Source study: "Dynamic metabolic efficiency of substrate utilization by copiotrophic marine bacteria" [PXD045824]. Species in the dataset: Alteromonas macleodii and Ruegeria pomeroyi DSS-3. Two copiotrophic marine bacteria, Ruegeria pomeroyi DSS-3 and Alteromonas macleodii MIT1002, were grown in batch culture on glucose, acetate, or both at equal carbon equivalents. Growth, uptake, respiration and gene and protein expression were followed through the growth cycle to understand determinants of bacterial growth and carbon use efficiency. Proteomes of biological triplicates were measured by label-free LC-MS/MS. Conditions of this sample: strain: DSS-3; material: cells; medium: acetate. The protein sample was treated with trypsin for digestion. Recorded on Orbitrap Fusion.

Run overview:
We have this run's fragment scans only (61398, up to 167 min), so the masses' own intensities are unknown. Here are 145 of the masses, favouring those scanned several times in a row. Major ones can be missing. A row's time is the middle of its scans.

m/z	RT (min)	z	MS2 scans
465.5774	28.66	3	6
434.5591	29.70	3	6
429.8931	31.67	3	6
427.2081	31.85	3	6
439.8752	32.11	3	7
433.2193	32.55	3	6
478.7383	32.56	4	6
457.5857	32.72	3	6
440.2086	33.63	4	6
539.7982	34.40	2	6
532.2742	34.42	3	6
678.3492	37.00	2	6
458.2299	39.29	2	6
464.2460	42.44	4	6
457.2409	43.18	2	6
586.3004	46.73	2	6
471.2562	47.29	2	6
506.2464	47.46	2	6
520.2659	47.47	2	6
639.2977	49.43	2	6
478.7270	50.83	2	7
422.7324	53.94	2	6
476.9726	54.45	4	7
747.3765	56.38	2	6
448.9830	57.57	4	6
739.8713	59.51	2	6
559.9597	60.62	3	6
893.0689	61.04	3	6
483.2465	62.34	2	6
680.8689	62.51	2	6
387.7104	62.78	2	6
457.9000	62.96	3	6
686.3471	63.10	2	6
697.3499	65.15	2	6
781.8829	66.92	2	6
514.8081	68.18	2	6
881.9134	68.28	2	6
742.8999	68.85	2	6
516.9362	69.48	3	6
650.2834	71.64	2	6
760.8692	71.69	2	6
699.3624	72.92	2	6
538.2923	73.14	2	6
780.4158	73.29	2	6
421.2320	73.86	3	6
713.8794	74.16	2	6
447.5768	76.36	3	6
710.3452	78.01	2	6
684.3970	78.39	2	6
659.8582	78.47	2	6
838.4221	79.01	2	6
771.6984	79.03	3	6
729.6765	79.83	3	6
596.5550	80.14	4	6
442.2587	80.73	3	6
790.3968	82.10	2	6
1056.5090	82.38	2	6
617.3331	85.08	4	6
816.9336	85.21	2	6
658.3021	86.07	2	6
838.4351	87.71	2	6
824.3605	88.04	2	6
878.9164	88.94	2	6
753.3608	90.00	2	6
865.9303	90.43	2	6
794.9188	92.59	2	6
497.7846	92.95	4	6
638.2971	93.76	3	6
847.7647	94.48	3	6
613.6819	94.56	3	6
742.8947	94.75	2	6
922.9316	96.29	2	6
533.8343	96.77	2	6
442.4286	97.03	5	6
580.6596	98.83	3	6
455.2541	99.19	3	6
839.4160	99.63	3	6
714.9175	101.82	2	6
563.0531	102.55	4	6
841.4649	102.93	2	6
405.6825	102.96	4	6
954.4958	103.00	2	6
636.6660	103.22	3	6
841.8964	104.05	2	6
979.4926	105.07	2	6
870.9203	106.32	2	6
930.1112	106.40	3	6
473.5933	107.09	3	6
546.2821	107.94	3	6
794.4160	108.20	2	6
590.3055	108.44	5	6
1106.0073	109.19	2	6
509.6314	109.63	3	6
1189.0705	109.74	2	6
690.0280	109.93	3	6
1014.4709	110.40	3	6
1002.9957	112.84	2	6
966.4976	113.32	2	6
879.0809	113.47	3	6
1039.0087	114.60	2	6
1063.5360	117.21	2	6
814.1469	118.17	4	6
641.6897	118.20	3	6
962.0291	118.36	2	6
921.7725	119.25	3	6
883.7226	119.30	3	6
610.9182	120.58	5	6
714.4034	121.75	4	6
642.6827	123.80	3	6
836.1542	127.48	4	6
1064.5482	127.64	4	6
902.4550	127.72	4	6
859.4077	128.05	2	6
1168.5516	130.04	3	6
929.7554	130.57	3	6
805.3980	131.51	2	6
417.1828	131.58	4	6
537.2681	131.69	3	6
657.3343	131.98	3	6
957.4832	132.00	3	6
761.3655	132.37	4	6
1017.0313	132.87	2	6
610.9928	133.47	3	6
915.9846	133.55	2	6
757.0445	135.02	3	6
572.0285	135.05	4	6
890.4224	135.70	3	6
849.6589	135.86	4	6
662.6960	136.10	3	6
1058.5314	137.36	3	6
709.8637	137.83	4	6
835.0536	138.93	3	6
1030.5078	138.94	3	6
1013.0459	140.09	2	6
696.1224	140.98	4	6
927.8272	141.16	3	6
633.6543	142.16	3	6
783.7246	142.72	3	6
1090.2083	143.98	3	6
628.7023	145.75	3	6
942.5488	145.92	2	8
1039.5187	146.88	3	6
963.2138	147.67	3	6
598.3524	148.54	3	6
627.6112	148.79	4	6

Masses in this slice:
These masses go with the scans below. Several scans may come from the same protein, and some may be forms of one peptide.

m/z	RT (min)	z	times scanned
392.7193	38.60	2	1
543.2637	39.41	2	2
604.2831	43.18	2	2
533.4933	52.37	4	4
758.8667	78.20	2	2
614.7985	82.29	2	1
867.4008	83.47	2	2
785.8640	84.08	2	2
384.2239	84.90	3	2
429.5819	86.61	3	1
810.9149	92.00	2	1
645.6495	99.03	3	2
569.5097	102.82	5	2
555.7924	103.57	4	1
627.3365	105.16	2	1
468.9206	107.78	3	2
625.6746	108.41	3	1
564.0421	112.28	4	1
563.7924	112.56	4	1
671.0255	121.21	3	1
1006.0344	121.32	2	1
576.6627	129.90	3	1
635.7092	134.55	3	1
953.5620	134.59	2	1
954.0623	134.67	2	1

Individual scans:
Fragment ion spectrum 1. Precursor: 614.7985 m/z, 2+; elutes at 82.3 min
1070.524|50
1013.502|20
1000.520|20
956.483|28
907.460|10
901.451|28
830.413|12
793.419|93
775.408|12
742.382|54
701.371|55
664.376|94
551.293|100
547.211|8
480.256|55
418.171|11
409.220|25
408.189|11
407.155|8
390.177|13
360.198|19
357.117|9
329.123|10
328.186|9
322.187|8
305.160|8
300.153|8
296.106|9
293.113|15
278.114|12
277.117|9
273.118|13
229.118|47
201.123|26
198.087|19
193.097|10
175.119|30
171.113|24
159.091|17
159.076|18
Assignment: GTGGYELAASFR
Confidence: 0.99
Source protein: Mce/MlaD domain-containing protein (SPO1007, Q5LUP6)
Marked peaks:
b2: 159.076
y1: 175.119
b3-H2O: 198.087
b4: 273.118
internal GGY: 278.114
internal YE: 293.113
y2-NH3: 305.160
y2: 322.187
internal GGYE: 407.155
y3: 409.220
b5-H2O: 418.171
y4: 480.256
b6-H2O: 547.211
y5: 551.293
y6: 664.376
y7-H2O: 775.408
y7: 793.419
y8: 956.483
y9: 1013.502
y10: 1070.524

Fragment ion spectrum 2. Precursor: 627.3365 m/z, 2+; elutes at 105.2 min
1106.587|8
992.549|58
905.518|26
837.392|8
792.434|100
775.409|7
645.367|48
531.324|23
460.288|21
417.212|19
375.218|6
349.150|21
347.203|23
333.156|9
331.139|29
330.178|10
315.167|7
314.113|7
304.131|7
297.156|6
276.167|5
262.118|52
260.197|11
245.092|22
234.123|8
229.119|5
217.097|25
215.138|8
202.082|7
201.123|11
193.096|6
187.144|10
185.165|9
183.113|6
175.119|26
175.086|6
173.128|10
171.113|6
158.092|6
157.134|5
Assignment: FNSLFNAIATR
Confidence: 0.99
Source protein: Transcriptional regulator, GntR family (SPO1553, Q5LT61)
Marked peaks:
y1-NH3: 158.092
internal SL-CO: 173.128
y1: 175.119
internal SL-H2O: 183.113
internal SL: 201.123
internal NS: 202.082
a2: 234.123
b2-NH3: 245.092
b2: 262.118
y2: 276.167
internal NSL-H2O: 297.156
internal NSL: 315.167
y3-NH3: 330.178
b3-H2O: 331.139
internal FNA: 333.156
y3: 347.203
b3: 349.150
y4: 460.288
y5: 531.324
y6: 645.367
y7-NH3: 775.409
y7: 792.434
y8: 905.518
y9: 992.549
y10: 1106.587

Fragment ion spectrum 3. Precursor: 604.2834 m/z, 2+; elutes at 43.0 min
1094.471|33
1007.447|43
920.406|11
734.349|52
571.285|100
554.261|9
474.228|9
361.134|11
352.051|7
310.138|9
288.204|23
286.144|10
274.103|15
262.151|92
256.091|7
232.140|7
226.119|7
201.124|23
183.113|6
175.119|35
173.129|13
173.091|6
Assignment: ISSGEYPPDSR
Confidence: 0.99
Source protein: Transcriptional regulator, GntR family (SPO1553, Q5LT61)
Marked peaks:
a2: 173.129
y1: 175.119
b2-H2O: 183.113
b2: 201.124
internal SGE-H2O: 256.091
y2: 262.151
internal SGE: 274.103
y5++: 286.144
internal PPD: 310.138
internal SSGE: 361.134
b5: 474.228
y5-NH3: 554.261
y5: 571.285
b7: 734.349
y8: 920.406
y9: 1007.447
y10: 1094.471

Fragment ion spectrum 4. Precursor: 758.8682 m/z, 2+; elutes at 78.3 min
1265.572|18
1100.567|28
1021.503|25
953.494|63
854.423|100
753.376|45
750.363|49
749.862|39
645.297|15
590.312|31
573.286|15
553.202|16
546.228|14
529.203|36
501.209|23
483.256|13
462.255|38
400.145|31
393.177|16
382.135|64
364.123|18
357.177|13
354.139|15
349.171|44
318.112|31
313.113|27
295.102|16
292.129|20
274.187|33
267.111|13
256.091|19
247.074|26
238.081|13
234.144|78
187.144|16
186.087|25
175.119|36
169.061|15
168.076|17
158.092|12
Assignment: QGSGSFVTYQLDSK
Confidence: 0.99
Source protein: Transcriptional regulator, GntR family (SPO1553, Q5LT61)
Marked peaks:
a2: 158.092
b2-H2O: 168.076
b2-NH3: 169.061
b2: 186.087
y2: 234.144
b3-NH3: 256.091
internal YQ: 292.129
b4-NH3: 313.113
y3: 349.171
internal QLD: 357.177
internal TYQ: 393.177
b5-NH3: 400.145
y4: 462.255
b6-H2O: 546.228
y5-NH3: 573.286
y5: 590.312
b7-H2O: 645.297
precursor-H2O++: 749.862
precursor-H2O++ isotope: 750.363
y6: 753.376
y7: 854.423
y8: 953.494
y9: 1100.567
b12-H2O: 1265.572

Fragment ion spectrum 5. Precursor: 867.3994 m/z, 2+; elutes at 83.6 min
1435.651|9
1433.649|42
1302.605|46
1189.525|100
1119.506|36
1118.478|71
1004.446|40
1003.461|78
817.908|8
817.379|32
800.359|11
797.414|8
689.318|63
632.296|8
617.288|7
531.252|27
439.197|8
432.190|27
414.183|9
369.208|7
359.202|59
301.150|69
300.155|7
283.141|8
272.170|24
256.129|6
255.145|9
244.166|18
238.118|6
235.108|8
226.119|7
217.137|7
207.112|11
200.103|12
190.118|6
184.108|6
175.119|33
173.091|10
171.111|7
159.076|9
Assignment: TAQMLADWQGTGDSPR
Confidence: 0.99
Source protein: Transcription regulator, TetR family (SPO1902, Q5LS67)
Marked peaks:
internal GT: 159.076
b2: 173.091
y1: 175.119
internal AQ: 200.103
y2-NH3: 255.145
y2: 272.170
b3-H2O: 283.141
internal LAD: 300.155
b3: 301.150
y3: 359.202
b4-H2O: 414.183
b4: 432.190
y5: 531.252
y6: 632.296
y7: 689.318
y8-NH3: 800.359
y8: 817.379
y9: 1003.461
y10: 1118.478
y11: 1189.525
y12: 1302.605
y13: 1433.649

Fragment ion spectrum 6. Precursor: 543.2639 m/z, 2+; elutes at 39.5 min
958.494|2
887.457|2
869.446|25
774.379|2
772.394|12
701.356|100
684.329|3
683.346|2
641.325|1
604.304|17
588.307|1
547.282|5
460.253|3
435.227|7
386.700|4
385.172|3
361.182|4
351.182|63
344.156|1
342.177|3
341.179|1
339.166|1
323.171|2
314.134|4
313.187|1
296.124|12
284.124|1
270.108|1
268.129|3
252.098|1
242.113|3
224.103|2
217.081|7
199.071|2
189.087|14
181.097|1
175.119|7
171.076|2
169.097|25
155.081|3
Assignment: DTPAPGSVGER
Confidence: 0.99
Source protein: Transcriptional regulator, GntR family (SPO1553, Q5LT61)
Marked peaks:
internal PG: 155.081
internal PA: 169.097
y1: 175.119
a2: 189.087
b2-H2O: 199.071
b2: 217.081
internal PGS-H2O: 224.103
internal PGS: 242.113
b3-H2O: 296.124
b3: 314.134
internal PAPG: 323.171
internal PGSV: 341.179
y7-H2O++: 342.177
y3-NH3: 344.156
y7++: 351.182
y3: 361.182
b4: 385.172
y8++: 386.700
y9++: 435.227
y4: 460.253
y5: 547.282
y6: 604.304
y7-H2O: 683.346
y7-NH3: 684.329
y7: 701.356
y8: 772.394
y9: 869.446

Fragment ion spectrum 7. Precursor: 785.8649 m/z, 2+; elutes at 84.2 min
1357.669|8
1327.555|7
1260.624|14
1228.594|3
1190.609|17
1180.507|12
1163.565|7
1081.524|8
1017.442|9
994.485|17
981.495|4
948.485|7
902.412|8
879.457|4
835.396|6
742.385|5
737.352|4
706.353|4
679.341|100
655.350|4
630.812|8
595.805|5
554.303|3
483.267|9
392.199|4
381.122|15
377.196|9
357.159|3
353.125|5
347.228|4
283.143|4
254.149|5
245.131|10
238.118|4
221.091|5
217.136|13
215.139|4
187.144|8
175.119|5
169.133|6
Assignment: YGC[Carbamidomethyl]PVGSLC[Carbamidomethyl]TELSK
Confidence: 0.90
Source protein: Transcription regulator, TetR family (SPO1902, Q5LS67)
Marked peaks:
b2: 221.091
y3: 347.228
a3: 353.125
b3: 381.122
y11++: 595.805
y6: 737.352
y9: 994.485
y11: 1190.609
Probable second peptide in the scan: TLPPSQIETIDMAR (2+), giving y1 175.119, b2 215.139, y3 377.196, y6 706.353, y7 835.396, y8 948.485, y10 1163.565, y11 1260.624, y12 1357.669

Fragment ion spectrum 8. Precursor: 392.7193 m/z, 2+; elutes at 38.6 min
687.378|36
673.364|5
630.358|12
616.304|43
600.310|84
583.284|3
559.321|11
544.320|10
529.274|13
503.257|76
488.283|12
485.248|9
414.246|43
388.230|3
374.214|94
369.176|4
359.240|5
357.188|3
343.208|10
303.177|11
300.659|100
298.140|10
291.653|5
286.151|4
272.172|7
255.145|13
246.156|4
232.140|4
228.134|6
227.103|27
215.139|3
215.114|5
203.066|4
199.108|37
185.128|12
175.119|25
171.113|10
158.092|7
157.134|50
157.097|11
Assignment: ALPEAAGR
Confidence: 0.99
Source protein: Orotidine 5'-phosphate decarboxylase (pyrF, Q5LND3)
Marked peaks:
a2: 157.134
y1-NH3: 158.092
y1: 175.119
b2: 185.128
internal PE-CO: 199.108
y2-NH3: 215.114
internal PE: 227.103
y2: 232.140
y3-NH3: 286.151
y6-H2O++: 291.653
internal PEA: 298.140
y6++: 300.659
y3: 303.177
y4-NH3: 357.188
internal PEAA: 369.176
y4: 374.214
y5-H2O: 485.248
y5: 503.257
y6-NH3: 583.284
y6: 600.310
Probable second peptide in the scan: GLSDAAPR (2+), giving b2 171.113, y2 272.172, y3 343.208, y4 414.246, y5 529.274, y6 616.304

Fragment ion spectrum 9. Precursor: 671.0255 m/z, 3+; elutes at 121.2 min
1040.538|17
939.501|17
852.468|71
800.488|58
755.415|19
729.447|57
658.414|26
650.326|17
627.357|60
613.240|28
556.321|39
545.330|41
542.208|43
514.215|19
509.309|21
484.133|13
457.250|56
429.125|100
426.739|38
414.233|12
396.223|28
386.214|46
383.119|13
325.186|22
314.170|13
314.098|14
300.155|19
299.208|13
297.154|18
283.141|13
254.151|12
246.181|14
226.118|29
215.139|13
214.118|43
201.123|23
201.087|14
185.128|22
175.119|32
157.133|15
Assignment: AAALSILAEMTSPQAVAPNR
Confidence: 0.99
Source protein: Orotidine 5'-phosphate decarboxylase (pyrF, Q5LND3)
Marked peaks:
internal AL-CO: 157.133
y1: 175.119
internal AL: 185.128
internal AE: 201.087
internal LS: 201.123
b3: 214.118
internal PQ: 226.118
internal APN: 283.141
internal PQA: 297.154
internal LAE: 314.170
y3: 386.214
b5-H2O: 396.223
b5: 414.233
y8++: 426.739
y4: 457.250
b6-H2O: 509.309
y5: 556.321
y6: 627.357
y7: 755.415
y8: 852.468
y9: 939.501
y10: 1040.538

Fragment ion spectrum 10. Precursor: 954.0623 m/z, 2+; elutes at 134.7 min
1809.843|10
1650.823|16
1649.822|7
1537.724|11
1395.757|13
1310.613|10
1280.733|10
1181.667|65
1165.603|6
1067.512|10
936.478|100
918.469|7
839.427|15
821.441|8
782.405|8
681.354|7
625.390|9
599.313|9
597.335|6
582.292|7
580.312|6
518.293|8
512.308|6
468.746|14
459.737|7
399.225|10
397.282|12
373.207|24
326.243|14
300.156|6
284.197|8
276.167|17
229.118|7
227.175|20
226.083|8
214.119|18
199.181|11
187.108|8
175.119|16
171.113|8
Assignment: LIVALDVPNAVAGLALAER via the M+2 peak
Confidence: 0.90
Source protein: Orotidine 5'-phosphate decarboxylase (pyrF, Q5LND3)
Marked peaks:
y1: 175.119
a2: 199.181
b2: 227.175
internal IVA: 284.197
internal ALD: 300.156
b3: 326.243
b4: 397.282
internal VALD: 399.225
b6: 625.390
y12: 1181.667
y13: 1280.733
y14: 1395.757

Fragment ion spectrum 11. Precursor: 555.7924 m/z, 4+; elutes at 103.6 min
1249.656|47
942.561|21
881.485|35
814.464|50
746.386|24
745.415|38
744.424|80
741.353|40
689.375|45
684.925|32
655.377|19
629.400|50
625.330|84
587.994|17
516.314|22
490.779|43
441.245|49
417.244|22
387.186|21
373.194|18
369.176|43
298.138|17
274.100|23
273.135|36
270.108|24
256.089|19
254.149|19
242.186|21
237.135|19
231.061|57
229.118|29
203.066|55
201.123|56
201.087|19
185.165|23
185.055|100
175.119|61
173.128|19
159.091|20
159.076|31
Assignment: DDLDASLIKPGDVHDLVLER
Confidence: 0.99
Source protein: Orotidine 5'-phosphate decarboxylase (pyrF, Q5LND3)
Marked peaks:
internal AS: 159.076
internal SL-CO: 173.128
y1: 175.119
internal SL: 201.123
a2: 203.066
internal DL: 229.118
b2: 231.061
internal VH: 237.135
internal IK: 242.186
internal PGD: 270.108
internal PGDV: 369.176
internal LDAS: 387.186
y3: 417.244
y7++: 441.245
y8++: 490.779
y4: 516.314
y16+++: 587.994
y11++: 625.330
y5: 629.400
y12++: 689.375
y6: 744.424
y7: 881.485
y11: 1249.656

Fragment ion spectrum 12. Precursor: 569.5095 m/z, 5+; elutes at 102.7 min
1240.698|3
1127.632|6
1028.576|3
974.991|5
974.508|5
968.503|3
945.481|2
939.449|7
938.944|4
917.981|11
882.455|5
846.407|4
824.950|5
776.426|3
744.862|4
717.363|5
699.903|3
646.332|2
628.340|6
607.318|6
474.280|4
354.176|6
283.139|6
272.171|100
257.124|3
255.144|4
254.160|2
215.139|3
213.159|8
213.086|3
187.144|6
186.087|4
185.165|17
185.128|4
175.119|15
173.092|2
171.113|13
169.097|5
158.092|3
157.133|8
Assignment: VATPANAIADGVDHIVVGRPVVHAPDPR
Confidence: 0.60
Source protein: Orotidine 5'-phosphate decarboxylase (pyrF, Q5LND3), if the peptide is right
Marked peaks:
internal AI-CO: 157.133
y1-NH3: 158.092
internal PA: 169.097
b2: 171.113
internal AT: 173.092
y1: 175.119
internal AI: 185.128
internal IV-CO: 185.165
internal AN: 186.087
internal PD: 213.086
internal IV: 213.159
y2-H2O: 254.160
y2-NH3: 255.144
internal ANA: 257.124
y2: 272.171
internal PAN: 283.139
internal PANA: 354.176
b7-H2O: 607.318
y13++: 699.903

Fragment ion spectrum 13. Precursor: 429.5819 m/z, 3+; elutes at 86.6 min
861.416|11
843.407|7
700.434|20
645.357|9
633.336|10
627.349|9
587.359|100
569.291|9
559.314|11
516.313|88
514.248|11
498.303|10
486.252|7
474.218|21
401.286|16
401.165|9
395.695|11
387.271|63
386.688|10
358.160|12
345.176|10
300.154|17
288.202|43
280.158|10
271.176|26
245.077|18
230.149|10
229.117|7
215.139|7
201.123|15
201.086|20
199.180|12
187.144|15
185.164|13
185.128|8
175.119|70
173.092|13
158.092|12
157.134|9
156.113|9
Assignment: TKDEILAEVIR
Confidence: 0.99
Source protein: Transcription regulator, TetR family (SPO1902, Q5LS67)
Marked peaks:
internal LA-CO: 157.134
y1-NH3: 158.092
b3++: 173.092
y1: 175.119
internal LA: 185.128
internal AE: 201.086
internal EV-CO: 201.123
internal EV: 229.117
b2: 230.149
internal DE: 245.077
y2-NH3: 271.176
y2: 288.202
internal AEV: 300.154
b3: 345.176
internal DEI: 358.160
y3: 387.271
b4: 474.218
internal KDEI: 486.252
y4-H2O: 498.303
y4: 516.313
b5-H2O: 569.291
y6: 700.434

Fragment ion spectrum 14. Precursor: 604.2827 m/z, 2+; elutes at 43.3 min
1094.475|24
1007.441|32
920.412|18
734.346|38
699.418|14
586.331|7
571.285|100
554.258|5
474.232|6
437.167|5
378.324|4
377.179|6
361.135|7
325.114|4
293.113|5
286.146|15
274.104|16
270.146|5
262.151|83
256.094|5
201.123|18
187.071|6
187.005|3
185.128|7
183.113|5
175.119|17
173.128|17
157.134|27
Same precursor as scan 3 and at about the same time. The peaks in common include scan 3's b2, y1, y2, y5, y5++, y8, y9 and y10.
Assignment: ISSGEYPPDSR
Confidence: 0.99
Source protein: Transcriptional regulator, GntR family (SPO1553, Q5LT61)
Marked peaks:
a2: 173.128
y1: 175.119
b2-H2O: 183.113
internal GE: 187.071
b2: 201.123
internal SGE-H2O: 256.094
y2: 262.151
b3-H2O: 270.146
internal SGE: 274.104
y5++: 286.146
internal EY: 293.113
internal SSGE: 361.135
y3: 377.179
internal SGEY: 437.167
y4: 474.232
y5-NH3: 554.258
y5: 571.285
y8: 920.412
y9: 1007.441
y10: 1094.475

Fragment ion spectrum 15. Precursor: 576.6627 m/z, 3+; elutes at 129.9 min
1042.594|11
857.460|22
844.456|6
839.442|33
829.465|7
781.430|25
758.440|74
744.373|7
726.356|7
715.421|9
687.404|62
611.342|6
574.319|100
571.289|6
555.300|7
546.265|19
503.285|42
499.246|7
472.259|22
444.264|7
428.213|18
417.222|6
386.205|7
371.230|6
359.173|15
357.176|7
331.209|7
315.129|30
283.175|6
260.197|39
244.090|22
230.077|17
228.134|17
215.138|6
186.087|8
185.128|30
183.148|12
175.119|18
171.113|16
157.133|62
Assignment: IGLGMLTGGGLALANELK
Confidence: 0.99
Source protein: Orotidine 5'-phosphate decarboxylase (pyrF, Q5LND3)
Marked peaks:
internal LA-CO: 157.133
b2: 171.113
internal LA: 185.128
internal AN: 186.087
internal LT: 215.138
internal GLG: 228.134
y2: 260.197
internal ANE: 315.129
internal NEL: 357.176
internal GLGM: 359.173
y3-H2O: 371.230
internal LANE: 428.213
a5: 444.264
b5: 472.259
y4: 503.285
y5: 574.319
y6: 687.404
y7: 758.440
a10: 829.465
b10-H2O: 839.442
b10: 857.460
y11: 1042.594

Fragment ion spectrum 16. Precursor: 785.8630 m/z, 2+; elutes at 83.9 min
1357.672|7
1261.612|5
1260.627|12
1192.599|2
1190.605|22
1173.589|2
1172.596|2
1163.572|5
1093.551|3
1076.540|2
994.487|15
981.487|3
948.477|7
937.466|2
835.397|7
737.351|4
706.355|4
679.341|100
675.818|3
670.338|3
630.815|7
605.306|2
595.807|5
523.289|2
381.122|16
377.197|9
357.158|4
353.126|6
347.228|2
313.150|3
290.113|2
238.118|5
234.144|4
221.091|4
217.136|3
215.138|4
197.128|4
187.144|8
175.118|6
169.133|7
Same precursor as scan 7 and at about the same time. Recurring here: that scan's b2, b3, y3, y6, y9, y11 and y11++.
Assignment: YGC[Carbamidomethyl]PVGSLC[Carbamidomethyl]TELSK
Confidence: 0.99
Source protein: Transcription regulator, TetR family (SPO1902, Q5LS67)
Marked peaks:
b2: 221.091
y2: 234.144
y3: 347.228
a3: 353.126
internal C[Carbamidomethyl]PV: 357.158
b3: 381.122
y11++: 595.807
y12++: 675.818
y6: 737.351
y8: 937.466
y9: 994.487
y10: 1093.551
y11-H2O: 1172.596
y11-NH3: 1173.589
y11: 1190.605
Probable second peptide in the scan: TLPPSQIETIDMAR (2+), giving y1 175.118, b2 215.138, y3 377.197, y5 605.306, y6 706.355, y7 835.397, y8 948.477, y9 1076.540, y10 1163.572, y11 1260.627, y12 1357.672

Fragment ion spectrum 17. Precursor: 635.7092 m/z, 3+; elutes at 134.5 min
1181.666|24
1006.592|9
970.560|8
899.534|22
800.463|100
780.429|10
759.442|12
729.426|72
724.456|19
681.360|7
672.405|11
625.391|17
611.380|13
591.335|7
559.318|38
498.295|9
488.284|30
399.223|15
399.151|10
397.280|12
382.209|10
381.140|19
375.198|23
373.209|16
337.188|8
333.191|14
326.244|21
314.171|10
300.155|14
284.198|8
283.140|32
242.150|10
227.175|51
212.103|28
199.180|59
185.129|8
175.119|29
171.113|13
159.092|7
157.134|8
Assignment: LIVALDVPNAVAGLALAER
Confidence: 0.99
Source protein: Orotidine 5'-phosphate decarboxylase (pyrF, Q5LND3)
Marked peaks:
internal AL-CO: 157.134
internal VA: 171.113
y1: 175.119
internal AL: 185.129
a2: 199.180
internal PN: 212.103
b2: 227.175
internal AVA: 242.150
internal PNA: 283.140
internal IVA: 284.198
internal ALD: 300.155
internal LAE: 314.171
b3: 326.244
y3: 375.198
internal VPNA: 382.209
b4: 397.280
internal VALD: 399.223
y4: 488.284
y5: 559.318
y12++: 591.335
b6: 625.391
y6: 672.405
b7: 724.456
y7: 729.426
y8: 800.463
y9: 899.534
y10: 970.560
b10: 1006.592
y12: 1181.666

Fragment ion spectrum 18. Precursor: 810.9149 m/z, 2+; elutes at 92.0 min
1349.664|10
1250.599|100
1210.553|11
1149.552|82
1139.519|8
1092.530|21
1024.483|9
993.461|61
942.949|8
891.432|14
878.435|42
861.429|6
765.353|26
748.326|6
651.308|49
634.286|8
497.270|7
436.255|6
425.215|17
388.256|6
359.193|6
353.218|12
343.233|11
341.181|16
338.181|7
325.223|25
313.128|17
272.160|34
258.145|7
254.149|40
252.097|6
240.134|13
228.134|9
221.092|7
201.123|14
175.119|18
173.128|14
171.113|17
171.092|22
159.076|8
Assignment: IGTVTGVDLNPESYR
Confidence: 0.99
Source protein: Mce/MlaD domain-containing protein (SPO1007, Q5LUP6)
Marked peaks:
internal GT: 159.076
b2: 171.113
internal TV-CO: 173.128
y1: 175.119
internal TV: 201.123
internal LN: 228.134
internal GTV-H2O: 240.134
b3-H2O: 254.149
internal GTV: 258.145
b3: 272.160
y2: 338.181
b4-H2O: 353.218
internal GTVT: 359.193
y3: 425.215
y5-NH3: 634.286
y5: 651.308
y6-NH3: 748.326
y6: 765.353
y7: 878.435
y8: 993.461
y9: 1092.530
y10: 1149.552
y11: 1250.599
y12: 1349.664

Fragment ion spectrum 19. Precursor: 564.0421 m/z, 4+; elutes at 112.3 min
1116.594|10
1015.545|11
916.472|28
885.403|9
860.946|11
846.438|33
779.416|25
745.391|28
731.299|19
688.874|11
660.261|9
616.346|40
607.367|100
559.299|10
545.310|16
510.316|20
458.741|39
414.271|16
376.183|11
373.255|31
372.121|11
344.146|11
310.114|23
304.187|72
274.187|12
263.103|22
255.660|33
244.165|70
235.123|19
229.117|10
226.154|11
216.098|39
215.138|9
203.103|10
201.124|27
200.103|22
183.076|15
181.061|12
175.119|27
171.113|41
Assignment: GLSQFDLDFLTVHGDPHVVR via the M+1 peak
Confidence: 0.99
Source protein: Orotidine 5'-phosphate decarboxylase (pyrF, Q5LND3)
Marked peaks:
b2: 171.113
y1: 175.119
internal LS: 201.124
internal LT: 215.138
internal SQ: 216.098
internal DL: 229.117
y4++: 255.660
internal FD: 263.103
y2: 274.187
y5++: 304.187
internal HGD: 310.114
internal DLD: 344.146
y3: 373.255
internal FDL: 376.183
y8++: 458.741
y4: 510.316
y5: 607.367
y12++: 688.874
y7: 779.416
y8: 916.472
y9: 1015.545
y10: 1116.594

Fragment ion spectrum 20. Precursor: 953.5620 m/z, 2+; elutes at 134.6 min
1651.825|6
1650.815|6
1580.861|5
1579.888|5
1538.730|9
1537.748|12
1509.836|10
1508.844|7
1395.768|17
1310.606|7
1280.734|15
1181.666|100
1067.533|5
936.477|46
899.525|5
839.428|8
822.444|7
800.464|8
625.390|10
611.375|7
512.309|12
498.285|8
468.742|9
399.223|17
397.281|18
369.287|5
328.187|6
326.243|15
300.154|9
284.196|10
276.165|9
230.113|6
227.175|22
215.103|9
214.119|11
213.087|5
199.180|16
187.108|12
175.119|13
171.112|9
Assignment: LIVALDVPNAVAGLALAER via the M+1 peak
Confidence: 0.99
Source protein: Orotidine 5'-phosphate decarboxylase (pyrF, Q5LND3)
Marked peaks:
internal VA: 171.112
y1: 175.119
internal DV-CO: 187.108
a2: 199.180
internal DV: 215.103
b2: 227.175
internal IVA: 284.196
internal ALD: 300.154
b3: 326.243
internal LDV: 328.187
a4: 369.287
b4: 397.281
internal VALD: 399.223
b6: 625.390
y8: 800.464
y9: 899.525
y12: 1181.666
y13: 1280.734
y14: 1395.768
y15: 1508.844
y15 isotope: 1509.836
y16: 1579.888

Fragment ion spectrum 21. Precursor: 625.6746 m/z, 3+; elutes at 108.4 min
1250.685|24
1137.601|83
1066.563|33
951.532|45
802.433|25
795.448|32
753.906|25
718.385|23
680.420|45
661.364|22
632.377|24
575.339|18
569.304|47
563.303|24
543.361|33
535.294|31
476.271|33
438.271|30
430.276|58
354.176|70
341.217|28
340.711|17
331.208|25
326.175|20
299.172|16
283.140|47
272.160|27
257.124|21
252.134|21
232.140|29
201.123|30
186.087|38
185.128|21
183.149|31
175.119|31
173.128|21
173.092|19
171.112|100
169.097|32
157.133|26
Assignment: VATPANAIADGVDHIVVGR
Confidence: 0.99
Source protein: Orotidine 5'-phosphate decarboxylase (pyrF, Q5LND3)
Marked peaks:
internal AI-CO: 157.133
internal PA: 169.097
b2: 171.112
internal AT: 173.092
y1: 175.119
internal AI: 185.128
internal AN: 186.087
y2: 232.140
internal ANA: 257.124
b3: 272.160
internal PAN: 283.140
internal NAI: 299.172
y3: 331.208
y6++: 340.711
internal PANA: 354.176
y4: 430.276
y9++: 476.271
y5: 543.361
y11++: 569.304
y13++: 661.364
y6: 680.420
y14++: 718.385
y15++: 753.906
y7: 795.448
y16++: 802.433
y9: 951.532
y10: 1066.563
y11: 1137.601
y12: 1250.685

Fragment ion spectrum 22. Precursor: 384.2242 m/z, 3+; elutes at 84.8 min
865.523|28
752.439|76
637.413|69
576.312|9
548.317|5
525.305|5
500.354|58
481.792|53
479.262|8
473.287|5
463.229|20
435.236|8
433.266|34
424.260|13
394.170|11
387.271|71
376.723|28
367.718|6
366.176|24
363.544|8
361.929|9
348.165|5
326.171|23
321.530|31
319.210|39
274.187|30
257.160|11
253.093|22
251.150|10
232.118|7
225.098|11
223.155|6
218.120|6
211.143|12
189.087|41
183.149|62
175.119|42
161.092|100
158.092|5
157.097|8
Assignment: TSPLDHLIVR
Confidence: 0.99
Source protein: Transcriptional regulator, GntR family (SPO1553, Q5LT61)
Marked peaks:
y1-NH3: 158.092
a2: 161.092
y1: 175.119
internal PL-CO: 183.149
b2: 189.087
internal PL: 211.143
internal HL-CO: 223.155
internal DH-CO: 225.098
internal HL: 251.150
internal DH: 253.093
y2-NH3: 257.160
y2: 274.187
y5++: 319.210
y8+++: 321.530
internal PLD: 326.171
internal LDH: 366.176
y6-H2O++: 367.718
y6++: 376.723
y3: 387.271
y7-H2O++: 424.260
y7++: 433.266
internal PLDH: 463.229
internal LDHL: 479.262
y8++: 481.792
y4: 500.354
y9++: 525.305
internal PLDHL: 576.312
y5: 637.413
y6: 752.439
y7: 865.523

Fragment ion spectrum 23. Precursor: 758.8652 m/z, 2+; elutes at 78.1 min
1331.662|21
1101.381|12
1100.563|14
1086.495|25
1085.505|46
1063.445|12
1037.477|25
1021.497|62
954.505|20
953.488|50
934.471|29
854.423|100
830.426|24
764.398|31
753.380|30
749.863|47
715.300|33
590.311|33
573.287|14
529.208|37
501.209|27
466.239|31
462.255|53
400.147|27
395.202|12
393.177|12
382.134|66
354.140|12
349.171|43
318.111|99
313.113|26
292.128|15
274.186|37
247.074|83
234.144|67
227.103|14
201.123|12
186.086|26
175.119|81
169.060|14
The same precursor as scan 4 and at about the same time. The peaks in common include that scan's y2, y3, y4, y5, y6, y7, y8 and y9.
Assignment: QGSGSFVTYQLDSK
Confidence: 0.99
Source protein: Transcriptional regulator, GntR family (SPO1553, Q5LT61)
Marked peaks:
b2-NH3: 169.060
b2: 186.086
internal VT: 201.123
y2: 234.144
internal YQ: 292.128
b4-NH3: 313.113
y3: 349.171
internal TYQ: 393.177
b5-NH3: 400.147
y4: 462.255
y5-NH3: 573.287
y5: 590.311
precursor-H2O++: 749.863
y6: 753.380
y7: 854.423
y8: 953.488
b10-H2O: 1037.477
y9: 1100.563
y12: 1331.662

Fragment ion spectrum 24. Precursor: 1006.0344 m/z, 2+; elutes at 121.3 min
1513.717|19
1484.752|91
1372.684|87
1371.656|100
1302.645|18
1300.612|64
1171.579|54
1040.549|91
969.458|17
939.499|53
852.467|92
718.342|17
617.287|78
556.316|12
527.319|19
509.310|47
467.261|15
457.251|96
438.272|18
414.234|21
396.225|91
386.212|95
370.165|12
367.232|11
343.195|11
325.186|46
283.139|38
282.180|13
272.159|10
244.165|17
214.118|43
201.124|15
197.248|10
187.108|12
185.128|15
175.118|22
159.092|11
Same neutral mass as scan 9, at another charge and at about the same time. Recurring here: scan 9's b5, y1, y3, y4, y5, y8, y9 and y10.
Assignment: AAALSILAEMTSPQAVAPNR
Confidence: 0.99
Source protein: Orotidine 5'-phosphate decarboxylase (pyrF, Q5LND3)
Marked peaks:
y1: 175.118
internal AL: 185.128
internal LS: 201.124
b3: 214.118
internal ALS: 272.159
internal APN: 283.139
internal AALS: 343.195
y3: 386.212
b5-H2O: 396.225
b5: 414.234
y4: 457.251
internal PQAVA: 467.261
b6-H2O: 509.310
b6: 527.319
y5: 556.316
y8: 852.467
y9: 939.499
y10: 1040.549
y11: 1171.579
y13: 1371.656
y14: 1484.752

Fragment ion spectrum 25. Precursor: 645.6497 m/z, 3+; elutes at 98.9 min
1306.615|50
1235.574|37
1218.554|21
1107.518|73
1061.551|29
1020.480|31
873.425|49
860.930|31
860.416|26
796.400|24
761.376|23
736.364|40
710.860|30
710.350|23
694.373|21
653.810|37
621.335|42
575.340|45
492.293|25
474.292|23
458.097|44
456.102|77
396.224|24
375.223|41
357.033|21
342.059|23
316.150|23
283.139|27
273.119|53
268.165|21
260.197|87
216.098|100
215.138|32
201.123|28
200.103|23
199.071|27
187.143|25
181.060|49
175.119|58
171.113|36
Assignment: SQGAATLAQSFHDEGFLR
Confidence: 0.99
Source protein: Transcription regulator, TetR family (SPO1902, Q5LS67)
Marked peaks:
y1: 175.119
internal TL-CO: 187.143
b2-NH3: 199.071
internal AQ: 200.103
internal TL: 215.138
b2: 216.098
b3: 273.119
y4: 492.293
y5: 621.335
y11++: 653.810
y12++: 710.350
y6: 736.364
y14++: 796.400
y16++: 860.416
y7: 873.425
y8: 1020.480
y9: 1107.518
y10-NH3: 1218.554
y10: 1235.574
y11: 1306.615

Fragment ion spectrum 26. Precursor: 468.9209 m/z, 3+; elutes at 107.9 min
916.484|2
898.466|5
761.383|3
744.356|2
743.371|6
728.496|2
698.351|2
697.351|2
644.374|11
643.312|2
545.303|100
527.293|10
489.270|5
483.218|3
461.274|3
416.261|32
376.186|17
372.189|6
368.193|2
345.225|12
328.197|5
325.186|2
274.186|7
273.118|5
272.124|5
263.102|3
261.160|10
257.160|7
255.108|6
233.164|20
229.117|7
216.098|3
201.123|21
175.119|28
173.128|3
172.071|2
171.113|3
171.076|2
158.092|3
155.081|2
Assignment: LFDIGNTVEAAVR
Confidence: 0.99
Source protein: Orotidine 5'-phosphate decarboxylase (pyrF, Q5LND3)
Marked peaks:
y1-NH3: 158.092
internal IG: 171.113
internal GN: 172.071
internal TV-CO: 173.128
y1: 175.119
internal TV: 201.123
internal NT: 216.098
internal DI: 229.117
a2: 233.164
internal GNT-H2O: 255.108
y2-NH3: 257.160
b2: 261.160
internal FD: 263.102
internal EAA: 272.124
internal GNT: 273.118
y2: 274.186
y3-NH3: 328.197
y3: 345.225
internal GNTV: 372.189
b3: 376.186
y4: 416.261
a4: 461.274
b4: 489.270
y5-H2O: 527.293
y5: 545.303
b6-NH3: 643.312
y6: 644.374
b7-H2O: 743.371
b7-NH3: 744.356
b7: 761.383
y9-H2O: 898.466
y9: 916.484

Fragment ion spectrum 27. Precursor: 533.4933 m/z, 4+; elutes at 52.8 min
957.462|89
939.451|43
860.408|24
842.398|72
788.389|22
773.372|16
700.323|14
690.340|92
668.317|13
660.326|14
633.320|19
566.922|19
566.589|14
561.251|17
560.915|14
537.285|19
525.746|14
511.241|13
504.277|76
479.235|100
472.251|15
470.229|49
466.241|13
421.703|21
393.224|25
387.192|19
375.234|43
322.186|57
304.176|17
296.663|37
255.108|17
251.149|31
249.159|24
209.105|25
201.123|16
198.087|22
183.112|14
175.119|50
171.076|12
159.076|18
Assignment: YFVHSWHC[Carbamidomethyl]GIHPGC[Carbamidomethyl]AFR
Confidence: 0.35
Source protein: Uncharacterized protein (KBY27_19060, A0A9Q3ZNV6), if the peptide is right
Marked peaks:
y1: 175.119
y2-H2O: 304.176
y2: 322.186
y3: 393.224
y8++: 479.235
y8: 957.462

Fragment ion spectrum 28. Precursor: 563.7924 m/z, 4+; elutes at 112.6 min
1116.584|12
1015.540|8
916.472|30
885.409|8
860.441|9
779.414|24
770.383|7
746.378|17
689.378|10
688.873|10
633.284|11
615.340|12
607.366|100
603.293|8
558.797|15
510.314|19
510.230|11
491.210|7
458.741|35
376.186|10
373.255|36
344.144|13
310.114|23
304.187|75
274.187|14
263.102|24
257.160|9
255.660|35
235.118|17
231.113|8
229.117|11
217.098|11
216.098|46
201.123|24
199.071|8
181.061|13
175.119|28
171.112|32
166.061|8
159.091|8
Assignment: GLSQFDLDFLTVHGDPHVVR
Confidence: 0.99
Source protein: Orotidine 5'-phosphate decarboxylase (pyrF, Q5LND3)
Marked peaks:
b2: 171.112
y1: 175.119
internal LS: 201.123
internal SQ: 216.098
internal DL: 229.117
internal PH: 235.118
y4++: 255.660
y2-NH3: 257.160
internal FD: 263.102
y2: 274.187
y5++: 304.187
internal HGD: 310.114
internal DLD: 344.144
y3: 373.255
internal FDL: 376.186
y8++: 458.741
internal FDLD: 491.210
y4: 510.314
y10++: 558.797
y5: 607.366
y11++: 615.340
y12++: 688.873
y12++ isotope: 689.378
y7: 779.414
y15++: 860.441
y8: 916.472
y9: 1015.540
y10: 1116.584

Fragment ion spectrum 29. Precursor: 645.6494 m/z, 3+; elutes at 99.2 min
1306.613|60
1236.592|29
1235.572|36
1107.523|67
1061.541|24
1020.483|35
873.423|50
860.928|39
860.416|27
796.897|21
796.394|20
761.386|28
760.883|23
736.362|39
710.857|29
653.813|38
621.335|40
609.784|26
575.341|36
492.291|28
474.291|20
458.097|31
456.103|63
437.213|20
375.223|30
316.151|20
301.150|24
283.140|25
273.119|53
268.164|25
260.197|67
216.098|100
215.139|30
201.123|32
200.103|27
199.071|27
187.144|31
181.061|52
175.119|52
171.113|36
The same precursor as scan 25 and at about the same time. Shared peaks include that scan's y7, y8, y9, y10, y11, y11++, y14++ and y16++.
Assignment: SQGAATLAQSFHDEGFLR
Confidence: 0.99
Source protein: Transcription regulator, TetR family (SPO1902, Q5LS67)
Marked peaks:
y1: 175.119
internal TL-CO: 187.144
b2-NH3: 199.071
internal AQ: 200.103
internal TL: 215.139
b2: 216.098
b3: 273.119
internal GAAT: 301.150
y7++: 437.213
y4: 492.291
y10-NH3++: 609.784
y5: 621.335
y11++: 653.813
y6: 736.362
y13++: 760.883
y13++ isotope: 761.386
y14++: 796.394
y14++ isotope: 796.897
y16++: 860.416
y7: 873.423
y8: 1020.483
y9: 1107.523
y10: 1235.572
y11: 1306.613

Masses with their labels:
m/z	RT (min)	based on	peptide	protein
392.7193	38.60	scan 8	ALPEAAGR	pyrF
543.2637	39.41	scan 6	DTPAPGSVGER	Transcriptional regulator, GntR family (Q5LT61)
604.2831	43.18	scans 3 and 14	ISSGEYPPDSR	Transcriptional regulator, GntR family (Q5LT61)
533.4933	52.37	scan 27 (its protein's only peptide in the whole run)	YFVHSWHC[Carbamidomethyl]GIHPGC[Carbamidomethyl]AFR (only a guess)	Uncharacterized protein (A0A9Q3ZNV6), if the peptide is right (rests on one peptide)
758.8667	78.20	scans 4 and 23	QGSGSFVTYQLDSK	Transcriptional regulator, GntR family (Q5LT61)
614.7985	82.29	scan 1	GTGGYELAASFR	Mce/MlaD domain-containing protein (Q5LUP6)
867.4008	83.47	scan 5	TAQMLADWQGTGDSPR	Transcription regulator, TetR family (Q5LS67)
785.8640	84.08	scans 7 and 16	YGC[Carbamidomethyl]PVGSLC[Carbamidomethyl]TELSK	Transcription regulator, TetR family (Q5LS67)
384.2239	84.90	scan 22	TSPLDHLIVR	Transcriptional regulator, GntR family (Q5LT61)
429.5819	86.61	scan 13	TKDEILAEVIR	Transcription regulator, TetR family (Q5LS67)
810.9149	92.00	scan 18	IGTVTGVDLNPESYR	Mce/MlaD domain-containing protein (Q5LUP6)
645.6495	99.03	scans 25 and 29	SQGAATLAQSFHDEGFLR	Transcription regulator, TetR family (Q5LS67)
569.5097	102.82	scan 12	VATPANAIADGVDHIVVGRPVVHAPDPR (uncertain)	pyrF, if the peptide is right
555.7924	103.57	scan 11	DDLDASLIKPGDVHDLVLER	pyrF
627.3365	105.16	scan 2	FNSLFNAIATR	Transcriptional regulator, GntR family (Q5LT61)
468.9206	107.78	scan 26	LFDIGNTVEAAVR	pyrF
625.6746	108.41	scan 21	VATPANAIADGVDHIVVGR	pyrF
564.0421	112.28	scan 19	GLSQFDLDFLTVHGDPHVVR via the M+1 peak	pyrF
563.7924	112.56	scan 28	GLSQFDLDFLTVHGDPHVVR	pyrF
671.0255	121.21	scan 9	AAALSILAEMTSPQAVAPNR	pyrF
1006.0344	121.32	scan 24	AAALSILAEMTSPQAVAPNR	pyrF
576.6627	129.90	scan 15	IGLGMLTGGGLALANELK	pyrF
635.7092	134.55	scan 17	LIVALDVPNAVAGLALAER	pyrF
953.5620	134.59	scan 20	LIVALDVPNAVAGLALAER via the M+1 peak	pyrF
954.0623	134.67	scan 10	LIVALDVPNAVAGLALAER via the M+2 peak	pyrF

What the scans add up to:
- Scans 1 and 18: 2 peptides of Mce/MlaD domain-containing protein (SPO1007, Q5LUP6). These scans cover residues 35-46 and 64-78 of its 151 residues.
- Scans 2, 3, 4, 6, 14, 22 and 23: 5 peptides of Transcriptional regulator, GntR family (SPO1553, Q5LT61). These scans cover residues 30-40, 75-109 and 205-215 of its 239 residues.
- Scans 5, 7, 13, 16, 25 and 29: 4 peptides of Transcription regulator, TetR family (SPO1902, Q5LS67). These scans cover residues 48-58, 64-79, 99-112 and 156-173 of its 191 residues.
- Scans 8, 9, 10, 11, 15, 17, 19, 20, 21, 24, 26 and 28: 8 peptides of Orotidine 5'-phosphate decarboxylase (pyrF, Q5LND3). These scans cover residues 7-25, 35-52, 65-97, 122-141, 165-172, 192-210 and 220-239 of its 240 residues. Scan 12 may belong here too.